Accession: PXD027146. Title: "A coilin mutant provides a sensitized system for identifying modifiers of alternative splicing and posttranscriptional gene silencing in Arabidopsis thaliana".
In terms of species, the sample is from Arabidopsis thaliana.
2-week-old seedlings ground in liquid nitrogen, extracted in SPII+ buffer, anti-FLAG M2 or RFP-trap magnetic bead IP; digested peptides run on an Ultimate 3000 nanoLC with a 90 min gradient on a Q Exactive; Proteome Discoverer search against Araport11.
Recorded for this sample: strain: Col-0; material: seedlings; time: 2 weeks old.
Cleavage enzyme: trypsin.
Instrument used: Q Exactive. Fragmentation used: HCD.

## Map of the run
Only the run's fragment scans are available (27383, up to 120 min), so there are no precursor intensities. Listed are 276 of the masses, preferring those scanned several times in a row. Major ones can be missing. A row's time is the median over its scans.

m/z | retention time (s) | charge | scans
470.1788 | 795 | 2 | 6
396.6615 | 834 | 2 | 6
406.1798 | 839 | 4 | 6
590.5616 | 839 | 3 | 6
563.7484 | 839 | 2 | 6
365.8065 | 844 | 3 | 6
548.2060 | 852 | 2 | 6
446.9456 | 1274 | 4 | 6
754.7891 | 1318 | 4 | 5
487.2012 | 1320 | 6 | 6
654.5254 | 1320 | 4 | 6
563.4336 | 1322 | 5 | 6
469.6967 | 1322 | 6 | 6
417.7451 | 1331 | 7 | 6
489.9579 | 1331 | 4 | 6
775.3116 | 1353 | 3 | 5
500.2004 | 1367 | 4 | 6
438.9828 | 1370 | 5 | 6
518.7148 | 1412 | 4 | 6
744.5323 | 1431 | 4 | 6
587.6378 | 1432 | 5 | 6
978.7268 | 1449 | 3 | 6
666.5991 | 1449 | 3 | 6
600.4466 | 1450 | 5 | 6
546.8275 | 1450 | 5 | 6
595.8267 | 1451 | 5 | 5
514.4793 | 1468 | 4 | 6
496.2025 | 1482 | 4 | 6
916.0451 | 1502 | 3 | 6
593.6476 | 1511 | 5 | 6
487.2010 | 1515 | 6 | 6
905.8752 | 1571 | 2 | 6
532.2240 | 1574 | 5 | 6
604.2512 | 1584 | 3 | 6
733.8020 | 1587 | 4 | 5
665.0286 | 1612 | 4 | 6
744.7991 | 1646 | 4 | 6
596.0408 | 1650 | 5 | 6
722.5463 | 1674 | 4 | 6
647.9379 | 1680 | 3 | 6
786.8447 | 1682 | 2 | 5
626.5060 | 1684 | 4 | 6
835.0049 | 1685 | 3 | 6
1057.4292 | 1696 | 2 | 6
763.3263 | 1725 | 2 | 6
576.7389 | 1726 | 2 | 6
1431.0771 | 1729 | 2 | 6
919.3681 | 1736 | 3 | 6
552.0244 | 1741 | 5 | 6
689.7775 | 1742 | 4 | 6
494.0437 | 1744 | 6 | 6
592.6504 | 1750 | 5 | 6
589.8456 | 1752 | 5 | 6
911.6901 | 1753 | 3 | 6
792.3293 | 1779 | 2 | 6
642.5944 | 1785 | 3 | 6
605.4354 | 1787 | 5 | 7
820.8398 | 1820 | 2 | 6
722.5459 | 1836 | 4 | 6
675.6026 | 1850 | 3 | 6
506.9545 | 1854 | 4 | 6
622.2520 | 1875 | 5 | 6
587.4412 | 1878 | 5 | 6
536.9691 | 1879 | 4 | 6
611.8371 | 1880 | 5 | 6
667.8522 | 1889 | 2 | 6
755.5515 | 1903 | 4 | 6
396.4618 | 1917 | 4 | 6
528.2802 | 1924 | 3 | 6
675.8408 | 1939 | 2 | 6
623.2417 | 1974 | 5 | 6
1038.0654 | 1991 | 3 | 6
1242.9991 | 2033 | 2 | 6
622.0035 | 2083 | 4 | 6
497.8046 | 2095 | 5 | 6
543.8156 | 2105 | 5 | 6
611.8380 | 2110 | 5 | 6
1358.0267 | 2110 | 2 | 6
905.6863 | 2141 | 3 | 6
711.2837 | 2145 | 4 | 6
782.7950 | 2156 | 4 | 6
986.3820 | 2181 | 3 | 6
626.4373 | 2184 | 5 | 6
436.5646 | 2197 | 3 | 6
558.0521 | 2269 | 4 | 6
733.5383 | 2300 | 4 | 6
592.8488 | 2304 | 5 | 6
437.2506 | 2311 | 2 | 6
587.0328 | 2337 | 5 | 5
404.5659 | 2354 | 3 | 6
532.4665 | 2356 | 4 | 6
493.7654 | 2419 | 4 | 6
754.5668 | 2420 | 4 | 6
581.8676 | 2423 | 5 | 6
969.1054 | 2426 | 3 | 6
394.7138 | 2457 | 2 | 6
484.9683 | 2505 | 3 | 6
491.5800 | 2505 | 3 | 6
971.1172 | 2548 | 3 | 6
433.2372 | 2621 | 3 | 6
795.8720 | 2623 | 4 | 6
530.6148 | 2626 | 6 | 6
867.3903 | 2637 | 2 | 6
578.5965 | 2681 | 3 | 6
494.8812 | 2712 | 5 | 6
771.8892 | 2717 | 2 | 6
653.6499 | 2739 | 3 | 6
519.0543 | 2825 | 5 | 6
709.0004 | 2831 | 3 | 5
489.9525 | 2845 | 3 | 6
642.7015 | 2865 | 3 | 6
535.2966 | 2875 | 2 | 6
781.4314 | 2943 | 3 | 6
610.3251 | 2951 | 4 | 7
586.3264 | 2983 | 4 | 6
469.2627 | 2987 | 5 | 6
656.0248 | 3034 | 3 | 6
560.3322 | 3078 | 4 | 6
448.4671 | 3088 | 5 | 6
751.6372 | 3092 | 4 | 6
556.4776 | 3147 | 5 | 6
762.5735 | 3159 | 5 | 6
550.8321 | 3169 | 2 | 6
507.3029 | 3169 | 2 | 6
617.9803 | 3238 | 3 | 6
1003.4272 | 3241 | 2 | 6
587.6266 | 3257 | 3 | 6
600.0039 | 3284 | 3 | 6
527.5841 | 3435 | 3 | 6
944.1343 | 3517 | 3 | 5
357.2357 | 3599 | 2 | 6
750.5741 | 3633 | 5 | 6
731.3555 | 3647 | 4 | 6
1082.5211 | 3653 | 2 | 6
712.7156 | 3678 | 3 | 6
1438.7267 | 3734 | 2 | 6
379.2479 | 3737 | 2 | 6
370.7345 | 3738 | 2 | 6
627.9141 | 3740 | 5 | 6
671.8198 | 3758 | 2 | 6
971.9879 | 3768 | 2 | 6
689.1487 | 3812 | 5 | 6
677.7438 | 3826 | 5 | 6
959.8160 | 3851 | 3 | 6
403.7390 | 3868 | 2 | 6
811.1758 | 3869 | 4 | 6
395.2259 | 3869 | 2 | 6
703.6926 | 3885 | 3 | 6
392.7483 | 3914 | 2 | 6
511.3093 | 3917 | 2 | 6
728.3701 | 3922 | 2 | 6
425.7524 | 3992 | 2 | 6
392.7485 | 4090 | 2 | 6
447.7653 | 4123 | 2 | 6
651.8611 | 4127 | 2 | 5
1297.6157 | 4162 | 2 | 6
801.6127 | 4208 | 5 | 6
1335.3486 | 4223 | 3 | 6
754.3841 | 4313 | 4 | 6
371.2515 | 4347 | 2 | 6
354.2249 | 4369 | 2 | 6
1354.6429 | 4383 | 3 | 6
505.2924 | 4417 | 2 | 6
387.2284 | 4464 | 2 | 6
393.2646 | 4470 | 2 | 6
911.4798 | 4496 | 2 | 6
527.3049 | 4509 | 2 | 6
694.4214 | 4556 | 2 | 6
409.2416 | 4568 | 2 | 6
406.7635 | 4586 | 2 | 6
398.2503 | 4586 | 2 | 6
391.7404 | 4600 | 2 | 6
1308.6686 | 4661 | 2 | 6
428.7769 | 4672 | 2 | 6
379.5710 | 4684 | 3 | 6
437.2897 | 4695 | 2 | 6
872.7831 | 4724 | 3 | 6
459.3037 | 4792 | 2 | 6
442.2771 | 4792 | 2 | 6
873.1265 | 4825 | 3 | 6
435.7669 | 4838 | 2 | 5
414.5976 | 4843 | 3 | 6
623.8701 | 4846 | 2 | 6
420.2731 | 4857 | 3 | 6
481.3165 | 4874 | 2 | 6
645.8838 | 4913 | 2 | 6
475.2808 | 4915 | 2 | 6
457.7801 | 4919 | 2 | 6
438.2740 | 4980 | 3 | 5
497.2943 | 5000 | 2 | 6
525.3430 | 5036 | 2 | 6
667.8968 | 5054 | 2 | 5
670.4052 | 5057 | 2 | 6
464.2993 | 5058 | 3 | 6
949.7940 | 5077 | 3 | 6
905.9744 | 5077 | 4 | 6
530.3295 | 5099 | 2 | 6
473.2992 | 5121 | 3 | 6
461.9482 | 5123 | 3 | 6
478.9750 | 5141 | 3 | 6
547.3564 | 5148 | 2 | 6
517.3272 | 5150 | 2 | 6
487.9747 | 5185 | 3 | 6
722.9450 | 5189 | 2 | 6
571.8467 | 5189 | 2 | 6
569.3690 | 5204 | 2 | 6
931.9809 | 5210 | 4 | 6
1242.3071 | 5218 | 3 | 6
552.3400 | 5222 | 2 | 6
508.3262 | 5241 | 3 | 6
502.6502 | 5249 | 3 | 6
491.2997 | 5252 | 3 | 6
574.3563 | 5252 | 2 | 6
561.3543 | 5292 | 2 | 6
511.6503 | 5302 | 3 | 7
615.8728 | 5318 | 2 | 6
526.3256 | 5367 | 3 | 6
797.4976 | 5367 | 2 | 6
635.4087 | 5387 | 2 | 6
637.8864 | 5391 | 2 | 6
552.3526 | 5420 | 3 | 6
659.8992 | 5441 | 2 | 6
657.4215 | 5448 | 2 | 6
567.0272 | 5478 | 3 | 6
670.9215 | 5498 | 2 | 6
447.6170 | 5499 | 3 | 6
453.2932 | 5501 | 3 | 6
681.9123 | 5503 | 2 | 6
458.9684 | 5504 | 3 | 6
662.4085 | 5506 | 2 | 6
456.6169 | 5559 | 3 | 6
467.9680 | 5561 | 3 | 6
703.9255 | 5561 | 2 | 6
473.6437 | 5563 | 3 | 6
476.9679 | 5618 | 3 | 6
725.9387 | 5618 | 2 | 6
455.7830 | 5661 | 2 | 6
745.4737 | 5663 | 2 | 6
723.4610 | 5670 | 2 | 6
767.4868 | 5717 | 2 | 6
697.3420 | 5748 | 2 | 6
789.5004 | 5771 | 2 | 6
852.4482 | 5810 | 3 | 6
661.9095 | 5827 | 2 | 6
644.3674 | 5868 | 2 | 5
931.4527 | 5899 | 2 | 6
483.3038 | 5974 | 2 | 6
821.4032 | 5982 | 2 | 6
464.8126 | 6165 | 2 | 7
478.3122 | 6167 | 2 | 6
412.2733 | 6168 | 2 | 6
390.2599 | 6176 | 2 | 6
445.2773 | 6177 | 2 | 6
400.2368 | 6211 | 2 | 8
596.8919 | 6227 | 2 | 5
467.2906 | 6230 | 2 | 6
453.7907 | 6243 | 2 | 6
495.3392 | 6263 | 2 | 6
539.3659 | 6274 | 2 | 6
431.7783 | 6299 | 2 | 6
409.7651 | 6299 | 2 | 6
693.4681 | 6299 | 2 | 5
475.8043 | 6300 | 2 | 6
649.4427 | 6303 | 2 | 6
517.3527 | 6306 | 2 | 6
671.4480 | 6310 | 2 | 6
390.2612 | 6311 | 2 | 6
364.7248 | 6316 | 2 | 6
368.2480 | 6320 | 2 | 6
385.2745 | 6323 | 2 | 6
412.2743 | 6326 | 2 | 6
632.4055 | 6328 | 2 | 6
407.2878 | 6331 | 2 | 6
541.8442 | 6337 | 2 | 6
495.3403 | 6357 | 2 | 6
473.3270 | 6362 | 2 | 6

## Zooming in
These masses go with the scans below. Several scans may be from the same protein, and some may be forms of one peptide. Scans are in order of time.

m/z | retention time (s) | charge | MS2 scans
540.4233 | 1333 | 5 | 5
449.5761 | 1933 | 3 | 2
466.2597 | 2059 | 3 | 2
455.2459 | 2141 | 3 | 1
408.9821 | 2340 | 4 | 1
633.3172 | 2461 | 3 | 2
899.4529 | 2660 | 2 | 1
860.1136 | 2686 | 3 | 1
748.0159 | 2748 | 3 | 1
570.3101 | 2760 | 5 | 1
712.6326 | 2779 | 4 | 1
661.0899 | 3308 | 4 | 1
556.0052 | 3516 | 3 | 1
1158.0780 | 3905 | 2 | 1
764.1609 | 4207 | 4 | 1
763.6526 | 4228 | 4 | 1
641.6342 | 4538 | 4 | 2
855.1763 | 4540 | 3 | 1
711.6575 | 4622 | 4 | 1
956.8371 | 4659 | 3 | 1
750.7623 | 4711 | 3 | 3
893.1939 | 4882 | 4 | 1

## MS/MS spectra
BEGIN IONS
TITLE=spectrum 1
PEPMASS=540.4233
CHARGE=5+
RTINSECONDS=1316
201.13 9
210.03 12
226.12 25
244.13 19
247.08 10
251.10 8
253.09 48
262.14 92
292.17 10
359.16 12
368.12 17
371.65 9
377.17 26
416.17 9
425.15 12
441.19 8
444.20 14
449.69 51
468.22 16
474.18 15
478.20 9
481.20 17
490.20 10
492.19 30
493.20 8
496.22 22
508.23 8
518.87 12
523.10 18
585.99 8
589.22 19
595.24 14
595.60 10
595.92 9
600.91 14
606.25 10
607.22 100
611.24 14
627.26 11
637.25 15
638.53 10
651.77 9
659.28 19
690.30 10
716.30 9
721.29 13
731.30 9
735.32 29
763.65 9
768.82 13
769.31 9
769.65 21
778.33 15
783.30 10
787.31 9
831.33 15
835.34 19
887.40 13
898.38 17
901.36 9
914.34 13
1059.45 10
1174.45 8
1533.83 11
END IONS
Fragment assignments: -
Hits: no confident match

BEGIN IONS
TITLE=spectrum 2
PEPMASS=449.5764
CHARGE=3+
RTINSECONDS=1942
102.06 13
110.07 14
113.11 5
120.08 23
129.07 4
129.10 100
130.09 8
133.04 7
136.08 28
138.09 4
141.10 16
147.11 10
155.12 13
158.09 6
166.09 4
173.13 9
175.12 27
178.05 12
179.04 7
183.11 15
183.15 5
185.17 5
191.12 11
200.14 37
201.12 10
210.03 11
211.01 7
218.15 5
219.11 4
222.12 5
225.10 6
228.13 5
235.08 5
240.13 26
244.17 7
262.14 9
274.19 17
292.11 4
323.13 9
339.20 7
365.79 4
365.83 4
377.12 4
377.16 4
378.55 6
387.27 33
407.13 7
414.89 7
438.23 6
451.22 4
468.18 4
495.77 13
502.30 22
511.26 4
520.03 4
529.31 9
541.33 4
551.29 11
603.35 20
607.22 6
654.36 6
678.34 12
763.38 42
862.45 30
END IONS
Fragment assignments: 175.12 y1 | 274.19 y2 | 387.27 y3 | 502.30 y4 | 603.35 y5 | 763.38 y6 | 862.45 y7 | 495.77 y8++ | 228.13 b2 | 158.09 y1-NH3 | 551.29 y9-H2O++ | 200.14 a2 | 377.12 C(cam)TD internal | 102.06 Imm-E | 133.04 Imm-C(cam)
Hits:
- NLEKVC(cam)TDLVR [0.99]
From: Small ribosomal subunit protein uS10z/uS10x (RPS20A, P49200) (or a close relative)

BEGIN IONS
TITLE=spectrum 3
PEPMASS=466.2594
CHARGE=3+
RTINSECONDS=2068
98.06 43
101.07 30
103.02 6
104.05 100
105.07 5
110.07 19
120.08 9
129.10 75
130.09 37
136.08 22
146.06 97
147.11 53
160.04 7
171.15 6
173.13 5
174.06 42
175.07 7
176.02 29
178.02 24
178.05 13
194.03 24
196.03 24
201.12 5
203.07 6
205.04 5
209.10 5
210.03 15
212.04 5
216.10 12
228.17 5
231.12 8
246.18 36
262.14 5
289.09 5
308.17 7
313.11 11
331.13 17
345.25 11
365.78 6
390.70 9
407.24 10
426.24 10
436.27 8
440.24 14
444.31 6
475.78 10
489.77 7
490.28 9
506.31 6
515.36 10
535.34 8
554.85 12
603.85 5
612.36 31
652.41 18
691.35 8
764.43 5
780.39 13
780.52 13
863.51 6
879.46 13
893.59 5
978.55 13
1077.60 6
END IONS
Fragment assignments: 147.11 y1 | 246.18 y2 | 345.25 y3 | 173.13 y3++ | 444.31 y4 | 515.36 y5 | 652.41 y6 | 893.59 y8 | 554.85 y10++ | 612.36 y11++ | 174.06 b1 | 289.09 b2 | 129.10 y1-H2O | 130.09 y1-NH3 | 228.17 y2-H2O | 603.85 y11-NH3++ | 146.06 a1 | 175.07 DS-CO internal | 203.07 DS internal | 209.10 HA internal | 216.10 SQ internal | 308.17 HAV internal | 313.11 DSQ-H2O internal | 331.13 DSQ internal | 407.24 HAVV internal | 436.27 KHAV internal | 101.07 Imm-Q | 104.05 Imm-M | 110.07 Imm-H
Hits:
- (ac)-MDSQIKHAVVVK [0.99]
From: Small ribosomal subunit protein eS28z/eS28y (RPS28A, Q9SR73) (or a close relative)

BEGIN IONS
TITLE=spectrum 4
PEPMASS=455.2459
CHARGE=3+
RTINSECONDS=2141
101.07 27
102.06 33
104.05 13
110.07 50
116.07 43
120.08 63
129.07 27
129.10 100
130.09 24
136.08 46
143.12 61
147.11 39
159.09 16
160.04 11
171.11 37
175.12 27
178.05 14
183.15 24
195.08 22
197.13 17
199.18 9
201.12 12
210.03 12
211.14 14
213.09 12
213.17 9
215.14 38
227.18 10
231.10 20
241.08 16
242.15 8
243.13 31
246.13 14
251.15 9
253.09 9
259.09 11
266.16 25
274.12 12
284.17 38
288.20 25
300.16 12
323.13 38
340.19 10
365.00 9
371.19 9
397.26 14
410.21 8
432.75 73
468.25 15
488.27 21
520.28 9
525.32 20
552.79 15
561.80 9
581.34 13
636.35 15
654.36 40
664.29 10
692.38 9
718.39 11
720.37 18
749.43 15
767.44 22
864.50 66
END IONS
Fragment assignments: 147.11 y1 | 284.17 y2 | 397.26 y3 | 525.32 y4 | 654.36 y5 | 767.44 y6 | 864.50 y7 | 432.75 y7++ | 129.07 b2 | 242.15 b3 | 371.19 b4 | 129.10 y1-H2O | 130.09 y1-NH3 | 266.16 y2-H2O | 636.35 y5-H2O | 749.43 y6-H2O | 488.27 y8-H2O++ | 552.79 y9-H2O++ | 101.07 a2 | 300.16 GLE internal | 340.19 EPL internal | 468.25 PLEQ internal | 718.39 PLEQIH internal | 102.06 Imm-E | 110.07 Imm-H
Hits:
- AGLEEPLEQIHK [0.99]
From: Small ribosomal subunit protein uS10z/uS10x (RPS20A, P49200)

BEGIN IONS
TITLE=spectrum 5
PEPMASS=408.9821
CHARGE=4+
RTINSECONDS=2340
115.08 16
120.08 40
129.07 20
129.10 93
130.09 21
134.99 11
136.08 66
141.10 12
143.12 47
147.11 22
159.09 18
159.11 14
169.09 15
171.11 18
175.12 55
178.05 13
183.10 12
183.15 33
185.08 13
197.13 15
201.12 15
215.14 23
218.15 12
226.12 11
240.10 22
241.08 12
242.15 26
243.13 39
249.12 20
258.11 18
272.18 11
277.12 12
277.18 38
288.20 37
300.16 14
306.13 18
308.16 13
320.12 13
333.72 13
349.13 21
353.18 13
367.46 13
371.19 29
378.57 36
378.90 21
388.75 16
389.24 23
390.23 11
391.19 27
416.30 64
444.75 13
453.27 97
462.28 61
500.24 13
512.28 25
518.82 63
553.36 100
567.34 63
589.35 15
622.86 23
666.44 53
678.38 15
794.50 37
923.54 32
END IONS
Compared with scan 4, the neutral mass is about 269.18 Da heavier. The peaks in common include that scan's b2, b3 and b4. Moved by the same mass: that scan's y1 to 416.30 (y3 here), y2 to 553.36 (y4 here), y3 to 666.44 (y5 here), y4 to 794.50 (y6 here), y5 to 923.54 (y7 here).
Fragment assignments: 175.12 y1 | 288.20 y2 | 416.30 y3 | 553.36 y4 | 277.18 y4++ | 666.44 y5 | 333.72 y5++ | 794.50 y6 | 923.54 y7 | 462.28 y7++ | 518.82 y8++ | 567.34 y9++ | 378.57 y9+++ | 129.07 b2 | 242.15 b3 | 371.19 b4 | 500.24 b5 | 389.24 y6-NH3++ | 453.27 y7-H2O++ | 622.86 y10-H2O++ | 353.18 b4-H2O | 143.12 GL-CO internal | 171.11 GL internal | 215.14 LE-CO internal | 240.10 EQ-H2O internal | 243.13 LE internal | 258.11 EQ internal
Hits:
- AGLEEPLEQIHKIR [0.99]
From: Small ribosomal subunit protein uS10z/uS10x (RPS20A, P49200)

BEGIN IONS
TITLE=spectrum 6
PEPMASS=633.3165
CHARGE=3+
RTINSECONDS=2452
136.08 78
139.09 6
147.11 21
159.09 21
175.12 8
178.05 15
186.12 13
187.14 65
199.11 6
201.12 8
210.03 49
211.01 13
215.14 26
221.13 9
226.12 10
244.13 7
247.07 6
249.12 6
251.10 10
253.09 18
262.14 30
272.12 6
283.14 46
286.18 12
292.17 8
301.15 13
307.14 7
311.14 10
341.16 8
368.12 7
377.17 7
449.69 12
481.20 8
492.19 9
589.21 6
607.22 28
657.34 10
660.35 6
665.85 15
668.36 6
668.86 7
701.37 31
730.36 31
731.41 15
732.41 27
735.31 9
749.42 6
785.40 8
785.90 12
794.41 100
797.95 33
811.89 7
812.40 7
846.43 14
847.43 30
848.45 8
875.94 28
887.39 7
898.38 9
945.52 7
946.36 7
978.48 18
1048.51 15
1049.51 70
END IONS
Fragment assignments: 147.11 y1 | 307.14 y2 | 665.85 y11++ | 701.37 y12++ | 794.41 y13++ | 875.94 y14++ | 311.14 b2 | 657.34 y11-NH3++ | 785.40 y13-H2O++ | 785.90 y13-NH3++ | 283.14 a2 | 136.08 Imm-Y | 159.09 Imm-W
Hits:
- FYWAPTREDRIGVC(cam)K [0.99]
From: Ribulose bisphosphate carboxylase/oxygenase activase, chloroplastic (RCA, P10896)

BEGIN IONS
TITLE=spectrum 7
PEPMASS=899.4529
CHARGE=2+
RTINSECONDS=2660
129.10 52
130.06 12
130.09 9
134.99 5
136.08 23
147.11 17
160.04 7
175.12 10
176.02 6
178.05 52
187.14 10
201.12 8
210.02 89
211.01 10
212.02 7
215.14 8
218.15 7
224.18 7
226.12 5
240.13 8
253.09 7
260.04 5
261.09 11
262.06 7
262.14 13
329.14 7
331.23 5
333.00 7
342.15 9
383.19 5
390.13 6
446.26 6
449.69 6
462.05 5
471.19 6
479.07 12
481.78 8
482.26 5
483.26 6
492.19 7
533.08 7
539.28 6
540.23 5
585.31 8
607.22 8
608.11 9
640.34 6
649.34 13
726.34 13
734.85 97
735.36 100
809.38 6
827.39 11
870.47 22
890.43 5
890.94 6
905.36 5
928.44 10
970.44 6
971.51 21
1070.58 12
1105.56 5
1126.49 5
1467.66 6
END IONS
Fragment assignments: 147.11 y1 | 218.15 y2 | 331.23 y3 | 446.26 y4 | 870.47 y8 | 971.51 y9 | 1070.58 y10 | 342.15 b3 | 471.19 b4 | 827.39 b7 | 928.44 b8 | 1467.66 b13 | 129.10 y1-H2O | 130.09 y1-NH3 | 201.12 y2-NH3 | 809.38 b7-H2O | 890.94 precursor-NH3++
Hits:
- (pyro)-QVMEEKVTPNNVDIAK [0.99]
From: Proteasome subunit alpha type-5-A (PAE1, O81149) (or a close relative)

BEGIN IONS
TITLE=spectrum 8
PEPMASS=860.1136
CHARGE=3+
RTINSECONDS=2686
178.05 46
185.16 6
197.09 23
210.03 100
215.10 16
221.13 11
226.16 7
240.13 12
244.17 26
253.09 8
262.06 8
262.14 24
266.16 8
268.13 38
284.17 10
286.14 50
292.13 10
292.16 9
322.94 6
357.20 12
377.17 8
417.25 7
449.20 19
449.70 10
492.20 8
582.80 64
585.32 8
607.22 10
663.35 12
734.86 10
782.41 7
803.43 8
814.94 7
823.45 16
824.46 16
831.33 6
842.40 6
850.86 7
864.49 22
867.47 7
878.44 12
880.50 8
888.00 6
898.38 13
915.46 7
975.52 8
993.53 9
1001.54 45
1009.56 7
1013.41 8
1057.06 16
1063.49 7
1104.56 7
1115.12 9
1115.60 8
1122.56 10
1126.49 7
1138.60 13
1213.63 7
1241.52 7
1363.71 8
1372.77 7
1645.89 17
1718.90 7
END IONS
Fragment assignments: 284.17 y2 | 864.49 y7 | 993.53 y8 | 1122.56 y9 | 1363.71 y12 | 1645.89 y15 | 823.45 y15++ | 1001.54 y18++ | 215.10 b2 | 286.14 b3 | 449.20 b4 | 266.16 y2-H2O | 975.52 y8-H2O | 1104.56 y9-H2O | 814.94 y15-NH3++ | 1057.06 y19-NH3++ | 1138.60 y20-NH3++ | 197.09 b2-H2O | 268.13 b3-H2O | 357.20 PMK internal
Hits:
- (ac)-ATAYQPMKPGKAGLEEPLEQIHK [0.90]
From: Small ribosomal subunit protein uS10z/uS10x (RPS20A, P49200)

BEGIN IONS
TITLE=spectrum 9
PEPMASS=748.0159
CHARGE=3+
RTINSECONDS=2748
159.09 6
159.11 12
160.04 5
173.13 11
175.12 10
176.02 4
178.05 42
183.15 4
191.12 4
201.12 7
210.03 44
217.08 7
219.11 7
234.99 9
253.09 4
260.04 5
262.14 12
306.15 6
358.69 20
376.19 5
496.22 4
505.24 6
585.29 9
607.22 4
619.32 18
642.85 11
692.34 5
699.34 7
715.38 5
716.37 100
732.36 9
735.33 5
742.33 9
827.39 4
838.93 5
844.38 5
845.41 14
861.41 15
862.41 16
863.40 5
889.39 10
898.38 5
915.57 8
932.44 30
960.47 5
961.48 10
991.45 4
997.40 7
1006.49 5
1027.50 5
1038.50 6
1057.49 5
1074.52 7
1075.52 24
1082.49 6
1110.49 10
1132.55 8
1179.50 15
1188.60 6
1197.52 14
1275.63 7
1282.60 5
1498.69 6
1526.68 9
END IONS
Fragment assignments: 175.12 y1 | 619.32 y6 | 716.37 y7 | 358.69 y7++ | 845.41 y8 | 932.44 y9 | 1132.55 y11 | 838.93 y16++ | 1027.50 y19++ | 997.40 b9 | 1110.49 b10 | 1197.52 b11 | 1526.68 b14 | 699.34 y7-NH3 | 827.39 y8-H2O | 1179.50 b11-H2O | 1082.49 a10
Hits:
- GMFDDTRSSISISEPGSQTAR [0.99]
From: Uncharacterized protein At4g15545 (At4g15545, Q93W28)

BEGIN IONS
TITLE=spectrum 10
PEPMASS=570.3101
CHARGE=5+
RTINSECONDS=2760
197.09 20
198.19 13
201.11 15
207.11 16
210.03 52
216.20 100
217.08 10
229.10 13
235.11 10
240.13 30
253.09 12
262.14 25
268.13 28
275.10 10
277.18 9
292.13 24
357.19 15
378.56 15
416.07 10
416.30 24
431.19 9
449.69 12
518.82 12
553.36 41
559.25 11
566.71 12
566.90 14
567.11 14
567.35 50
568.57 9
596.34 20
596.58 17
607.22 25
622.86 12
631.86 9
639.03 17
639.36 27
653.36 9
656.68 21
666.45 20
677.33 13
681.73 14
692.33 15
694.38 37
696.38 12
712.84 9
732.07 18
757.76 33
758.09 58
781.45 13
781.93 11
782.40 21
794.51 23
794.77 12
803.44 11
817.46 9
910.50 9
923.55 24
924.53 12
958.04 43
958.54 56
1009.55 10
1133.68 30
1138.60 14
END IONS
Against scan 8, this peptide measures about 269.20 Da heavier. Shifted by that mass, divided by the ion's charge: scan 8's y2 to 553.36 (y4 here), y7 to 1133.68 (y9 here), y15++ to 958.04 (y17++ here).
Fragment assignments: 416.30 y3 | 553.36 y4 | 277.18 y4++ | 666.45 y5 | 794.51 y6 | 923.55 y7 | 518.82 y8++ | 1133.68 y9 | 567.35 y9++ | 378.56 y9+++ | 631.86 y10++ | 696.38 y11++ | 781.45 y13++ | 958.04 y17++ | 639.03 y17+++ | 681.73 y18+++ | 757.76 y20+++ | 622.86 y10-H2O++ | 197.09 b2-H2O | 268.13 b3-H2O | 431.19 b4-H2O | 559.25 b5-H2O | 566.71 precursor-H2O^5 | 566.90 precursor-NH3^5 | 357.19 PMK internal | 639.36 PMKPGK internal | 758.09 y20+++ iso1 | 958.54 y17++ iso1
Hits:
- (ac)-ATAYQPMKPGKAGLEEPLEQIHKIR [0.99]
From: Small ribosomal subunit protein uS10z/uS10x (RPS20A, P49200)

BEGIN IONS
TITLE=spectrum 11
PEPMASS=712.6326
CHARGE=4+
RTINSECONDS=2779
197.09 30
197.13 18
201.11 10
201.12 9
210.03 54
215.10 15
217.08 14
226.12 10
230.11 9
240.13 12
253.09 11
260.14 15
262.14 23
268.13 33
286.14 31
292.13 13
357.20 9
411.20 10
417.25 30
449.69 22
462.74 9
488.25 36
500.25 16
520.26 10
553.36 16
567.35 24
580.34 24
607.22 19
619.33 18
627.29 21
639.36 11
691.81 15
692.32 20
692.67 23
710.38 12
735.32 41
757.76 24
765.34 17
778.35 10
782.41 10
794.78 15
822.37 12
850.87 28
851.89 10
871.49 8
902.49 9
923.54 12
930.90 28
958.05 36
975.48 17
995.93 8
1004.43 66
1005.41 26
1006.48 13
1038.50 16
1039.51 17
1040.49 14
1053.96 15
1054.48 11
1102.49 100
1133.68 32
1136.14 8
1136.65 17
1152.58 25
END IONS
Same neutral mass as scan 10, in a different charge state and at about the same time. The peaks in common include that scan's y4, y7, y9, y9++, y17++ and y20+++.
Fragment assignments: 553.36 y4 | 923.54 y7 | 1133.68 y9 | 567.35 y9++ | 958.05 y17++ | 1136.14 y20++ | 757.76 y20+++ | 215.10 b2 | 286.14 b3 | 197.09 b2-H2O | 268.13 b3-H2O | 357.20 PMK internal | 639.36 PMKPGK internal | 1136.65 y20++ iso1
Hits:
- (ac)-ATAYQPMKPGKAGLEEPLEQIHKIR [0.90]
From: Small ribosomal subunit protein uS10z/uS10x (RPS20A, P49200)

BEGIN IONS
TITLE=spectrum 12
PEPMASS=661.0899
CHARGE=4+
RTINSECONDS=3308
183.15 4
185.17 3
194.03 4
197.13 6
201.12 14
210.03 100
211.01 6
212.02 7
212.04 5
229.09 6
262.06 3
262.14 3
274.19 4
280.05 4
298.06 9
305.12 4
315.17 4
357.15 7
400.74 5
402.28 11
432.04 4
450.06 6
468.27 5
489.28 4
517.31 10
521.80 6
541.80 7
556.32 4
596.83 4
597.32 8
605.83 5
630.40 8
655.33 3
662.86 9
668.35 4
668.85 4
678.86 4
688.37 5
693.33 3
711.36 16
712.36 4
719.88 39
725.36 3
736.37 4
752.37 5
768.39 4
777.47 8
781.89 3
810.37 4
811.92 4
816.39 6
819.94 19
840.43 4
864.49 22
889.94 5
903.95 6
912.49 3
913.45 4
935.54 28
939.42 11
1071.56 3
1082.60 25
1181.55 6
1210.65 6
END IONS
Fragment assignments: 274.19 y2 | 402.28 y3 | 517.31 y4 | 630.40 y5 | 777.47 y6 | 864.49 y7 | 935.54 y8 | 468.27 y8++ | 1082.60 y9 | 541.80 y9++ | 1210.65 y10 | 605.83 y10++ | 662.86 y11++ | 719.88 y12++ | 596.83 y10-H2O++ | 597.32 y10-NH3++ | 711.36 y12-NH3++ | 357.15 NNQ internal
Hits:
- TQ(deam)ETQEIRTLNNQFASFIDKVR picked at isotope +2 [0.50]
- TQETQ(deam)EIRTLNNQFASFIDKVR picked at isotope +2 [0.25]
- TQETQEIRTLNNQFASFIDKVR picked at isotope +3 [0.10]
- none of these [0.15]
A deamidated peptide is hard to tell from a heavier isotope of the unmodified one.

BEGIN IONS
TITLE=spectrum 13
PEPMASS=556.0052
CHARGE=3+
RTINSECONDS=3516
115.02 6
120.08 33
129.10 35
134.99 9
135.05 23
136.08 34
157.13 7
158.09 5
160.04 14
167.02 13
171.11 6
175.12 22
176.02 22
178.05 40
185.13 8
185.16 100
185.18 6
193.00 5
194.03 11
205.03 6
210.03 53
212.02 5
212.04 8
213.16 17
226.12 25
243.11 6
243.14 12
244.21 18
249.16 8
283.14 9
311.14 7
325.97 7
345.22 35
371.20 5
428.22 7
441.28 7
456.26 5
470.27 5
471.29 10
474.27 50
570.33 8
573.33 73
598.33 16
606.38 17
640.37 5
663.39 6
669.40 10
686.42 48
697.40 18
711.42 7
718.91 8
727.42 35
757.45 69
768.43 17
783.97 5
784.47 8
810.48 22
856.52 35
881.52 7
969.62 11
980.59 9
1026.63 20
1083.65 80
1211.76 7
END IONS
Fragment assignments: 175.12 y1 | 345.22 y3 | 474.27 y4 | 573.33 y5 | 686.42 y6 | 757.45 y7 | 856.52 y8 | 969.62 y9 | 1026.63 y10 | 1083.65 y11 | 606.38 y12++ | 663.39 y13++ | 727.42 y15++ | 783.97 y16++ | 213.16 b2 | 640.37 b7 | 697.40 b8 | 810.48 b9 | 980.59 b11 | 158.09 y1-NH3 | 456.26 y4-H2O | 718.91 y15-NH3++ | 185.16 a2 | 669.40 a8 | 157.13 AL-CO internal | 171.11 IG internal | 185.13 AL internal | 243.11 GAN internal | 243.14 NK internal | 371.20 GANK internal | 784.47 y16++ iso1
Hits:
- VIGANKGGLVALVEGLR [0.99]
From: Small ribosomal subunit protein bS1c (RPS1, Q93VC7)

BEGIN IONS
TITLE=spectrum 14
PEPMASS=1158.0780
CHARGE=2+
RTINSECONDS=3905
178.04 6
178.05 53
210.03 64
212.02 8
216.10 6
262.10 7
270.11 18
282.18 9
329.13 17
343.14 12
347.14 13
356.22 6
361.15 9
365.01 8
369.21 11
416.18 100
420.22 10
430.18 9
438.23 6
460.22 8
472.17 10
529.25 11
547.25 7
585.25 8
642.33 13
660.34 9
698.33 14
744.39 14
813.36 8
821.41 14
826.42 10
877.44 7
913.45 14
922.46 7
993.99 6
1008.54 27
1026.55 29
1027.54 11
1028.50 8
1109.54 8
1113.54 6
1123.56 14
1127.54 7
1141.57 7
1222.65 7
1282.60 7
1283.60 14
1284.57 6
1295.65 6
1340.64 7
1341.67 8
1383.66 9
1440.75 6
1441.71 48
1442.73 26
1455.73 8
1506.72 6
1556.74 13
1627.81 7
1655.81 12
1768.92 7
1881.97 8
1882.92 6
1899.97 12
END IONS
Fragment assignments: 262.10 y2 | 416.18 y4 | 744.39 y7 | 1441.71 y14 | 1556.74 y15 | 1655.81 y16 | 347.14 b3 | 460.22 b4 | 547.25 b5 | 660.34 b6 | 1028.50 b10 | 1899.97 b18 | 329.13 b3-H2O | 529.25 b5-H2O | 642.33 b6-H2O | 1881.97 b18-H2O | 270.11 DPG internal | 343.14 SC(cam)L-H2O internal | 361.15 SC(cam)L internal | 472.17 PGDSD internal | 585.25 PGDSDI internal
Hits:
- VSC(cam)LSIVDPGDSDIIKSIPGDQ [0.75]
- VSC(cam)LSIVDPGDSDIIKSLPGDQ [0.15]
I/L variants: identical fragment masses.
From: Large ribosomal subunit protein eL30y (RPL30B, Q8VZ19) (or a close relative)

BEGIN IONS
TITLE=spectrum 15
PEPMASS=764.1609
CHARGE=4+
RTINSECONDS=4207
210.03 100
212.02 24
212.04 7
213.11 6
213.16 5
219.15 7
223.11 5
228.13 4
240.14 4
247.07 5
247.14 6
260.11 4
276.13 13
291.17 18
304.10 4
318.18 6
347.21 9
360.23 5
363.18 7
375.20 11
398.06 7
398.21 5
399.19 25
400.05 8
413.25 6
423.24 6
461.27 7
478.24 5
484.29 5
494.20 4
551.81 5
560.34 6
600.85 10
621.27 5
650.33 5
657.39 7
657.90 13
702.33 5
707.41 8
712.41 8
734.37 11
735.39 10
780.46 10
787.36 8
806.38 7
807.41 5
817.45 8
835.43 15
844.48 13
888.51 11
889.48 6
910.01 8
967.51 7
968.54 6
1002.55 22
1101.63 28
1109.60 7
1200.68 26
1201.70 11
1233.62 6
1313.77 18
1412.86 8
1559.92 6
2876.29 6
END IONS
Fragment assignments: 291.17 y3 | 461.27 y5 | 560.34 y6 | 888.51 y9 | 1002.55 y10 | 1101.63 y11 | 1200.68 y12 | 600.85 y12++ | 1313.77 y13 | 657.39 y13++ | 1412.86 y14 | 1559.92 y15 | 780.46 y15++ | 844.48 y17++ | 910.01 y18++ | 967.51 y19++ | 413.25 b4 | 484.29 b5 | 734.37 b7 | 835.43 b8 | 1233.62 b12 | 702.33 b14-H2O++ | 260.11 MGA internal | 276.13 GAF internal | 304.10 DMG internal | 318.18 AFV internal | 360.23 FVI internal | 375.20 GAFV internal | 399.19 PSVD internal | 657.90 y13++ iso1
Hits:
- GKNLASYTPSVDMGAFVIVVNAEKVAVSGK picked at isotope +2 [0.99]
From: Large ribosomal subunit protein uL13c (RPL13, Q9SYL9)

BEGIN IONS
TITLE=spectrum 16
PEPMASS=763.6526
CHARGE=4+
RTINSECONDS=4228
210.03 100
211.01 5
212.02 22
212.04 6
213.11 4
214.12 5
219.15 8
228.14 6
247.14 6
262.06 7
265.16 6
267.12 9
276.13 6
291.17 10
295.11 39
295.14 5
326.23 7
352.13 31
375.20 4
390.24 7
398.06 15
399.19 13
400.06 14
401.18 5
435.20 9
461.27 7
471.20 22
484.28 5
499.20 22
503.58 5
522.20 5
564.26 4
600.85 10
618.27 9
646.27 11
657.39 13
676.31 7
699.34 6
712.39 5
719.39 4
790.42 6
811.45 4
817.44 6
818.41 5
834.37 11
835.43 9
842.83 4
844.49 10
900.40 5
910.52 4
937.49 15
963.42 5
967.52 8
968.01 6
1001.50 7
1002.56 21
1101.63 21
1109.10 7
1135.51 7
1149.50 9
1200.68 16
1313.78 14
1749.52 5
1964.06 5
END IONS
Fragment assignments: 291.17 y3 | 390.24 y4 | 461.27 y5 | 1002.56 y10 | 1101.63 y11 | 1200.68 y12 | 600.85 y12++ | 1313.78 y13 | 657.39 y13++ | 844.49 y17++ | 967.52 y19++ | 1109.10 y22++ | 484.28 b5 | 835.43 b8 | 817.44 b8-H2O | 818.41 b8-NH3 | 1001.50 b10-H2O | 276.13 GAF internal | 375.20 GAFV internal | 399.19 PSVD internal
Hits:
- GKNLASYTPSVDMGAFVIVVNAEKVAVSGK [0.90]
From: Large ribosomal subunit protein uL13c (RPL13, Q9SYL9)

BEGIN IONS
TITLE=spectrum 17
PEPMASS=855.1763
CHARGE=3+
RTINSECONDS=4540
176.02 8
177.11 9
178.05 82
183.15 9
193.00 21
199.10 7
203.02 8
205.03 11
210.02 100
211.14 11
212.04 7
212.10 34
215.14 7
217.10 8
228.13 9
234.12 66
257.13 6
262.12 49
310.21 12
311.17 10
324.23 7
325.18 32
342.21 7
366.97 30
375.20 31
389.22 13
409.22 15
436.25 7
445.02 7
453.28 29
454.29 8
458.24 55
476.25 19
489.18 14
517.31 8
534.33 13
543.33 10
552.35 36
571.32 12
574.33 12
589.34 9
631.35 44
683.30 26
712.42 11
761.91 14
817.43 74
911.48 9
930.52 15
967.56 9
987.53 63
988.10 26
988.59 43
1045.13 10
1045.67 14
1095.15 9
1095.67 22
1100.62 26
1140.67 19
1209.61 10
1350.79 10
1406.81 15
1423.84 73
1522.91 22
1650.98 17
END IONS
Fragment assignments: 389.22 y4 | 517.31 y5 | 574.33 y6 | 631.35 y7 | 817.43 y8 | 409.22 y8++ | 930.52 y9 | 987.53 y10 | 1100.62 y11 | 1423.84 y14 | 712.42 y14++ | 1522.91 y15 | 1650.98 y16 | 988.10 y19++ | 1095.15 y21++ | 262.12 b2 | 375.20 b3 | 476.25 b4 | 589.34 b5 | 1140.67 b10 | 1350.79 b12 | 1406.81 y14-NH3 | 458.24 b4-H2O | 571.32 b5-H2O | 234.12 a2 | 183.15 LP-CO internal | 211.14 LP internal | 212.10 PN internal | 215.14 LT internal | 228.13 NI internal | 310.21 VPL internal | 324.23 PLI internal | 325.18 LPN internal | 453.28 PNIK internal
Hits:
- NFLTLPNIKVPLILGIWGGKGQGK [0.99]
From: Ribulose bisphosphate carboxylase/oxygenase activase, chloroplastic (RCA, P10896)

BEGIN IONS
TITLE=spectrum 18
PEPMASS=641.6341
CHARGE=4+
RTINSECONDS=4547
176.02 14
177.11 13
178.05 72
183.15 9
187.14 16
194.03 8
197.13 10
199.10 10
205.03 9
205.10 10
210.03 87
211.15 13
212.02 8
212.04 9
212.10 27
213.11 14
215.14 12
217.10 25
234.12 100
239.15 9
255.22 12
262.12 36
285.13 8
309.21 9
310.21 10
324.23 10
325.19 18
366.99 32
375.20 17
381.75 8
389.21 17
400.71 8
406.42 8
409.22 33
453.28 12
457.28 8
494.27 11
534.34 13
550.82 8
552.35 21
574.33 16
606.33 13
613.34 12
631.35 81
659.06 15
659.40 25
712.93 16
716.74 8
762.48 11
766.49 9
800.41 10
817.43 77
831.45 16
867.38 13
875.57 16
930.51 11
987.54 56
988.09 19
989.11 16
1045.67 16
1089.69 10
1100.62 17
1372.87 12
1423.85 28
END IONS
Same neutral mass as scan 17, at another charge and at about the same time. Recurring here: scan 17's y7, y8, y8++, y9, y10, y11, y14 and y19++.
Fragment assignments: 389.21 y4 | 574.33 y6 | 631.35 y7 | 817.43 y8 | 409.22 y8++ | 930.51 y9 | 987.54 y10 | 494.27 y10++ | 1100.62 y11 | 550.82 y11++ | 1423.85 y14 | 988.09 y19++ | 659.06 y19+++ | 262.12 b2 | 375.20 b3 | 800.41 y8-NH3 | 400.71 y8-NH3++ | 234.12 a2 | 183.15 LP-CO internal | 187.14 LT-CO internal | 197.13 VP internal | 211.15 LP internal | 212.10 PN internal | 215.14 LT internal | 310.21 VPL internal | 324.23 PLI internal | 325.19 LPN internal | 453.28 PNIK internal | 552.35 PNIKV internal | 659.40 y19+++ iso1
Hits:
- NFLTLPNIKVPLILGIWGGKGQGK [0.90]
From: Ribulose bisphosphate carboxylase/oxygenase activase, chloroplastic (RCA, P10896)

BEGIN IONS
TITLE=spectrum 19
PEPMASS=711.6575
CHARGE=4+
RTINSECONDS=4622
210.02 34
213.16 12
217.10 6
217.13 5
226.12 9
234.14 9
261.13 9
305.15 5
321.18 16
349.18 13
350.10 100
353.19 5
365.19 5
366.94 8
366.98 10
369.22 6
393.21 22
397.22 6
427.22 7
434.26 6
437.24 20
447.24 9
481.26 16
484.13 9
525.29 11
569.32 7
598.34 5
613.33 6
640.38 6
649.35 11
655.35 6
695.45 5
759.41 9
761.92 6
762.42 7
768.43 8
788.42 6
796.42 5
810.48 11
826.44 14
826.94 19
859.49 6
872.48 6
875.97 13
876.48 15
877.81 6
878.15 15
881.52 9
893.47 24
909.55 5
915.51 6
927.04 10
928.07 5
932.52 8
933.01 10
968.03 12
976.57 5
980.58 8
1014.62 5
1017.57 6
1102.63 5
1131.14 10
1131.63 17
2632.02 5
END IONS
Compared with scan 13, the neutral mass is about 1177.61 Da heavier. The peaks in common include that scan's b2, b7, b9 and b11.
Fragment assignments: 234.14 y2 | 321.18 y3 | 434.26 y4 | 649.35 y6 | 796.42 y7 | 893.47 y8 | 447.24 y8++ | 761.92 y14++ | 826.44 y15++ | 875.97 y16++ | 932.52 y17++ | 968.03 y18++ | 1017.57 y19++ | 1102.63 y21++ | 1131.14 y22++ | 877.81 y26+++ | 915.51 y27+++ | 213.16 b2 | 640.38 b7 | 810.48 b9 | 909.55 b10 | 980.58 b11 | 826.94 y15++ iso1 | 876.48 y16++ iso1 | 878.15 y26+++ iso1 | 1131.63 y22++ iso1
Hits:
- VIGANKGGLVALVEGLRGFVPFSQISSK [0.99]
From: Small ribosomal subunit protein bS1c (RPS1, Q93VC7)

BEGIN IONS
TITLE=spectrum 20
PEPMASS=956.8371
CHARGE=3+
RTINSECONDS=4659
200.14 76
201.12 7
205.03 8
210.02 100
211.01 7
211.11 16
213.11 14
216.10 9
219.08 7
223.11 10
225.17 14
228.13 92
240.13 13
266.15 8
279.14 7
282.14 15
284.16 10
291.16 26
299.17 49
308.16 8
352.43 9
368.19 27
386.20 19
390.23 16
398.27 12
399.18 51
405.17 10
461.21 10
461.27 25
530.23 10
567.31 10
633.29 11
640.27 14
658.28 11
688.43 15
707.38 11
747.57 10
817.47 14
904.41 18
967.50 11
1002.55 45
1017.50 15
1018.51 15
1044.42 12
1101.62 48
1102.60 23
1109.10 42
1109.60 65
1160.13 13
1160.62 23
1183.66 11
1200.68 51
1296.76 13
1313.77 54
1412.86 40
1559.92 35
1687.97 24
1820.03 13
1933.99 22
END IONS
Fragment assignments: 291.16 y3 | 390.23 y4 | 461.27 y5 | 688.43 y7 | 817.47 y8 | 1002.55 y10 | 1101.62 y11 | 1200.68 y12 | 1313.77 y13 | 1412.86 y14 | 1559.92 y15 | 1687.97 y17 | 1109.10 y22++ | 228.13 b2 | 299.17 b3 | 386.20 b4 | 1183.66 y12-NH3 | 1296.76 y13-NH3 | 211.11 b2-NH3 | 282.14 b3-NH3 | 368.19 b4-H2O | 633.29 b6-NH3 | 200.14 a2 | 266.15 PSV-H2O internal | 284.16 PSV internal | 398.27 KVAV internal | 399.18 PSVD internal | 530.23 PSVDM internal | 1109.60 y22++ iso1
Hits:
- NLASYTPSVDMGAFVIVVNAEKVAVSGK picked at isotope +2 [0.99]
From: Large ribosomal subunit protein uL13c (RPL13, Q9SYL9)

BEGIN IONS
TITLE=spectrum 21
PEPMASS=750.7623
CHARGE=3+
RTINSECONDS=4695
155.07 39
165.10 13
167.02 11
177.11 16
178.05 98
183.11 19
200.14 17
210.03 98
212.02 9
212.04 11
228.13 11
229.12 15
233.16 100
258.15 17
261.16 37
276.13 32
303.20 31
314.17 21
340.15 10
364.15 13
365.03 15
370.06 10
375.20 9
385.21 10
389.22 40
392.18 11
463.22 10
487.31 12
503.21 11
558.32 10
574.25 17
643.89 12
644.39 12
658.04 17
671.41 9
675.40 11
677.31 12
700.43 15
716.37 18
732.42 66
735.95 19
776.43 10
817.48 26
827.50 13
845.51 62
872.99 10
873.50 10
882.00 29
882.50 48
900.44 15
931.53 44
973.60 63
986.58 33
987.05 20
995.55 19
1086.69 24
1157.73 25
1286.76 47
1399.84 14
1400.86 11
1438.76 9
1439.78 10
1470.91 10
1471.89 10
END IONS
Fragment assignments: 303.20 y3 | 675.40 y7 | 732.42 y8 | 845.51 y9 | 973.60 y10 | 487.31 y10++ | 1086.69 y11 | 1157.73 y12 | 1286.76 y13 | 643.89 y13++ | 1399.84 y14 | 700.43 y14++ | 1470.91 y15 | 735.95 y15++ | 817.48 y16++ | 882.00 y17++ | 931.53 y18++ | 261.16 b2 | 389.22 b3 | 827.50 y9-H2O | 872.99 y17-H2O++ | 987.05 y19-NH3++ | 233.16 a2 | 200.14 QV-CO internal | 228.13 QV internal | 229.12 VE internal | 276.13 FQ internal | 314.17 AIE internal | 364.15 EYA internal | 375.20 FQV internal | 385.21 AIEA internal | 392.18 VEY internal | 463.22 VEYA internal | 644.39 y13++ iso1 | 882.50 y17++ iso1
Hits:
- LFQVEYAIEAIKLGSTAIGVK [0.99]
From: Proteasome subunit alpha type-5-A (PAE1, O81149) (or a close relative)

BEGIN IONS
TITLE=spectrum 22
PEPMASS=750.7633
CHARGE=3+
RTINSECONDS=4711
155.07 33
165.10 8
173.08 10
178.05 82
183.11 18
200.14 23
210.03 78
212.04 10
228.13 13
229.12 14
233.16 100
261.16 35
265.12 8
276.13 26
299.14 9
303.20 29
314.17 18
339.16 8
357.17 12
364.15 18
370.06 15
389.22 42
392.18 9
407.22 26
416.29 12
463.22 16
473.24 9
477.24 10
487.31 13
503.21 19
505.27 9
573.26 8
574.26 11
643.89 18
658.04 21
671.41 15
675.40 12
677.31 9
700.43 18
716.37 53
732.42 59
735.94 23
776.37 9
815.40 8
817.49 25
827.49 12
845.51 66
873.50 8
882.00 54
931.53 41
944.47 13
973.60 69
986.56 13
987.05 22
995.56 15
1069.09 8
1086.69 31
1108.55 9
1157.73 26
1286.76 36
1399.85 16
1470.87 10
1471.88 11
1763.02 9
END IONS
Same precursor as scan 21 and at about the same time. Shared peaks include scan 21's y13, y13++, y14, y14++, y15++, y16++, y17++ and y18++.
Fragment assignments: 303.20 y3 | 416.29 y4 | 675.40 y7 | 732.42 y8 | 845.51 y9 | 973.60 y10 | 487.31 y10++ | 1086.69 y11 | 1157.73 y12 | 1286.76 y13 | 643.89 y13++ | 1399.85 y14 | 700.43 y14++ | 1470.87 y15 | 735.94 y15++ | 817.49 y16++ | 1763.02 y17 | 882.00 y17++ | 931.53 y18++ | 995.56 y19++ | 1069.09 y20++ | 261.16 b2 | 389.22 b3 | 827.49 y9-H2O | 873.50 y17-NH3++ | 986.56 y19-H2O++ | 987.05 y19-NH3++ | 233.16 a2 | 200.14 QV-CO internal | 228.13 QV internal | 229.12 VE internal | 276.13 FQ internal | 314.17 AIE internal | 339.16 QVE-H2O internal | 357.17 QVE internal | 364.15 EYA internal | 392.18 VEY internal | 463.22 VEYA internal | 477.24 EYAI internal | 1471.88 y15 iso1
Hits:
- LFQVEYAIEAIKLGSTAIGVK [0.99]
From: Proteasome subunit alpha type-5-A (PAE1, O81149) (or a close relative)

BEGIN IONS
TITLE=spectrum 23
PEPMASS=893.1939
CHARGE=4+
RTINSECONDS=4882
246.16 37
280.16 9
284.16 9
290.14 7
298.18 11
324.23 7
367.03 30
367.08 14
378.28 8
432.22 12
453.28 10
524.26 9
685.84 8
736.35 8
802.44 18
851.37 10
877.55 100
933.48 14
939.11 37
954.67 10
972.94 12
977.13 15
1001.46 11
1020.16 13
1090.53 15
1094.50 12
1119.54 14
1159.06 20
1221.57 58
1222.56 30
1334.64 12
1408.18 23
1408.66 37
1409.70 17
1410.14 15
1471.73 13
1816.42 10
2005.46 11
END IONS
Fragment assignments: 246.16 y2 | 432.22 y4 | 802.44 y8 | 933.48 y9 | 1221.57 y12 | 1334.64 y13 | 1471.73 y14 | 736.35 y14++ | 851.37 y16++ | 1094.50 y20++ | 1408.18 y26++ | 939.11 y26+++ | 284.16 b3-H2O | 280.16 SPL-H2O internal | 298.18 SPL internal | 324.23 PLL internal
Hits:
- ITSPLLEPSSVEKIMEIDDHIGC(cam)AMSGLIADAR picked at isotope +1 [0.90]
From: Proteasome subunit alpha type-5-A (PAE1, O81149) (or a close relative)

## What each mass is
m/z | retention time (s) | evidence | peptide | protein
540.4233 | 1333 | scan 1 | no label | -
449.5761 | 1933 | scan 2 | NLEKVC(cam)TDLVR | RPS20A (or a close relative)
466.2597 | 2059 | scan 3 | (ac)-MDSQIKHAVVVK | RPS28A (or a close relative)
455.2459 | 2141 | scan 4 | AGLEEPLEQIHK | RPS20A
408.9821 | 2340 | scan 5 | AGLEEPLEQIHKIR | RPS20A
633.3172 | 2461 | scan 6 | FYWAPTREDRIGVC(cam)K | RCA
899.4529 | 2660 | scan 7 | (pyro)-QVMEEKVTPNNVDIAK | PAE1 (or a close relative)
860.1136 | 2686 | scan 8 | (ac)-ATAYQPMKPGKAGLEEPLEQIHK | RPS20A
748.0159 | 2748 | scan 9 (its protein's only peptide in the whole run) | GMFDDTRSSISISEPGSQTAR | At4g15545 (rests on one peptide)
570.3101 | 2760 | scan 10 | (ac)-ATAYQPMKPGKAGLEEPLEQIHKIR | RPS20A
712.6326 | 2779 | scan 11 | (ac)-ATAYQPMKPGKAGLEEPLEQIHKIR | RPS20A
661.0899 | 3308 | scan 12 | TQ(deam)ETQEIRTLNNQFASFIDKVR picked at isotope +2 (uncertain) | -
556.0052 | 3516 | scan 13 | VIGANKGGLVALVEGLR | RPS1
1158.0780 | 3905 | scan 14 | VSC(cam)LSIVDPGDSDIIKSIPGDQ (I or L uncertain) | RPL30B (or a close relative)
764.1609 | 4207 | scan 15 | GKNLASYTPSVDMGAFVIVVNAEKVAVSGK picked at isotope +2 | RPL13
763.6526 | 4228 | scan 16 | GKNLASYTPSVDMGAFVIVVNAEKVAVSGK | RPL13
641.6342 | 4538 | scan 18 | NFLTLPNIKVPLILGIWGGKGQGK | RCA
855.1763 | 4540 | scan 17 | NFLTLPNIKVPLILGIWGGKGQGK | RCA
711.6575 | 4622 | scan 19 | VIGANKGGLVALVEGLRGFVPFSQISSK | RPS1
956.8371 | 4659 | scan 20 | NLASYTPSVDMGAFVIVVNAEKVAVSGK picked at isotope +2 | RPL13
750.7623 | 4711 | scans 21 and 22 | LFQVEYAIEAIKLGSTAIGVK | PAE1 (or a close relative)
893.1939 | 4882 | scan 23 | ITSPLLEPSSVEKIMEIDDHIGC(cam)AMSGLIADAR picked at isotope +1 | PAE1 (or a close relative)

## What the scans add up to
- Scans 2, 4, 5, 8, 10 and 11: 5 peptides of Small ribosomal subunit protein uS10z/uS10x (RPS20A, P49200). These scans cover residues 2-26 and 36-46 of its 124 residues. 1 of the peptides could also come from a close relative.
- Scans 6, 17 and 18: 2 peptides of Ribulose bisphosphate carboxylase/oxygenase activase, chloroplastic (RCA, P10896). These scans cover residues 148-171 and 303-317 of its 474 residues.
- Scans 7, 21, 22 and 23: 3 peptides of Proteasome subunit alpha type-5-A (PAE1, O81149). These scans cover residues 21-41, 54-86 and 202-217 of its 237 residues. Each could also come from a close relative.
- Scans 13 and 19: 2 peptides of Small ribosomal subunit protein bS1c (RPS1, Q93VC7). These scans cover residues 194-221 of its 416 residues.
- Scans 15, 16 and 20: 2 peptides of Large ribosomal subunit protein uL13c (RPL13, Q9SYL9). These scans cover residues 128-157 of its 241 residues.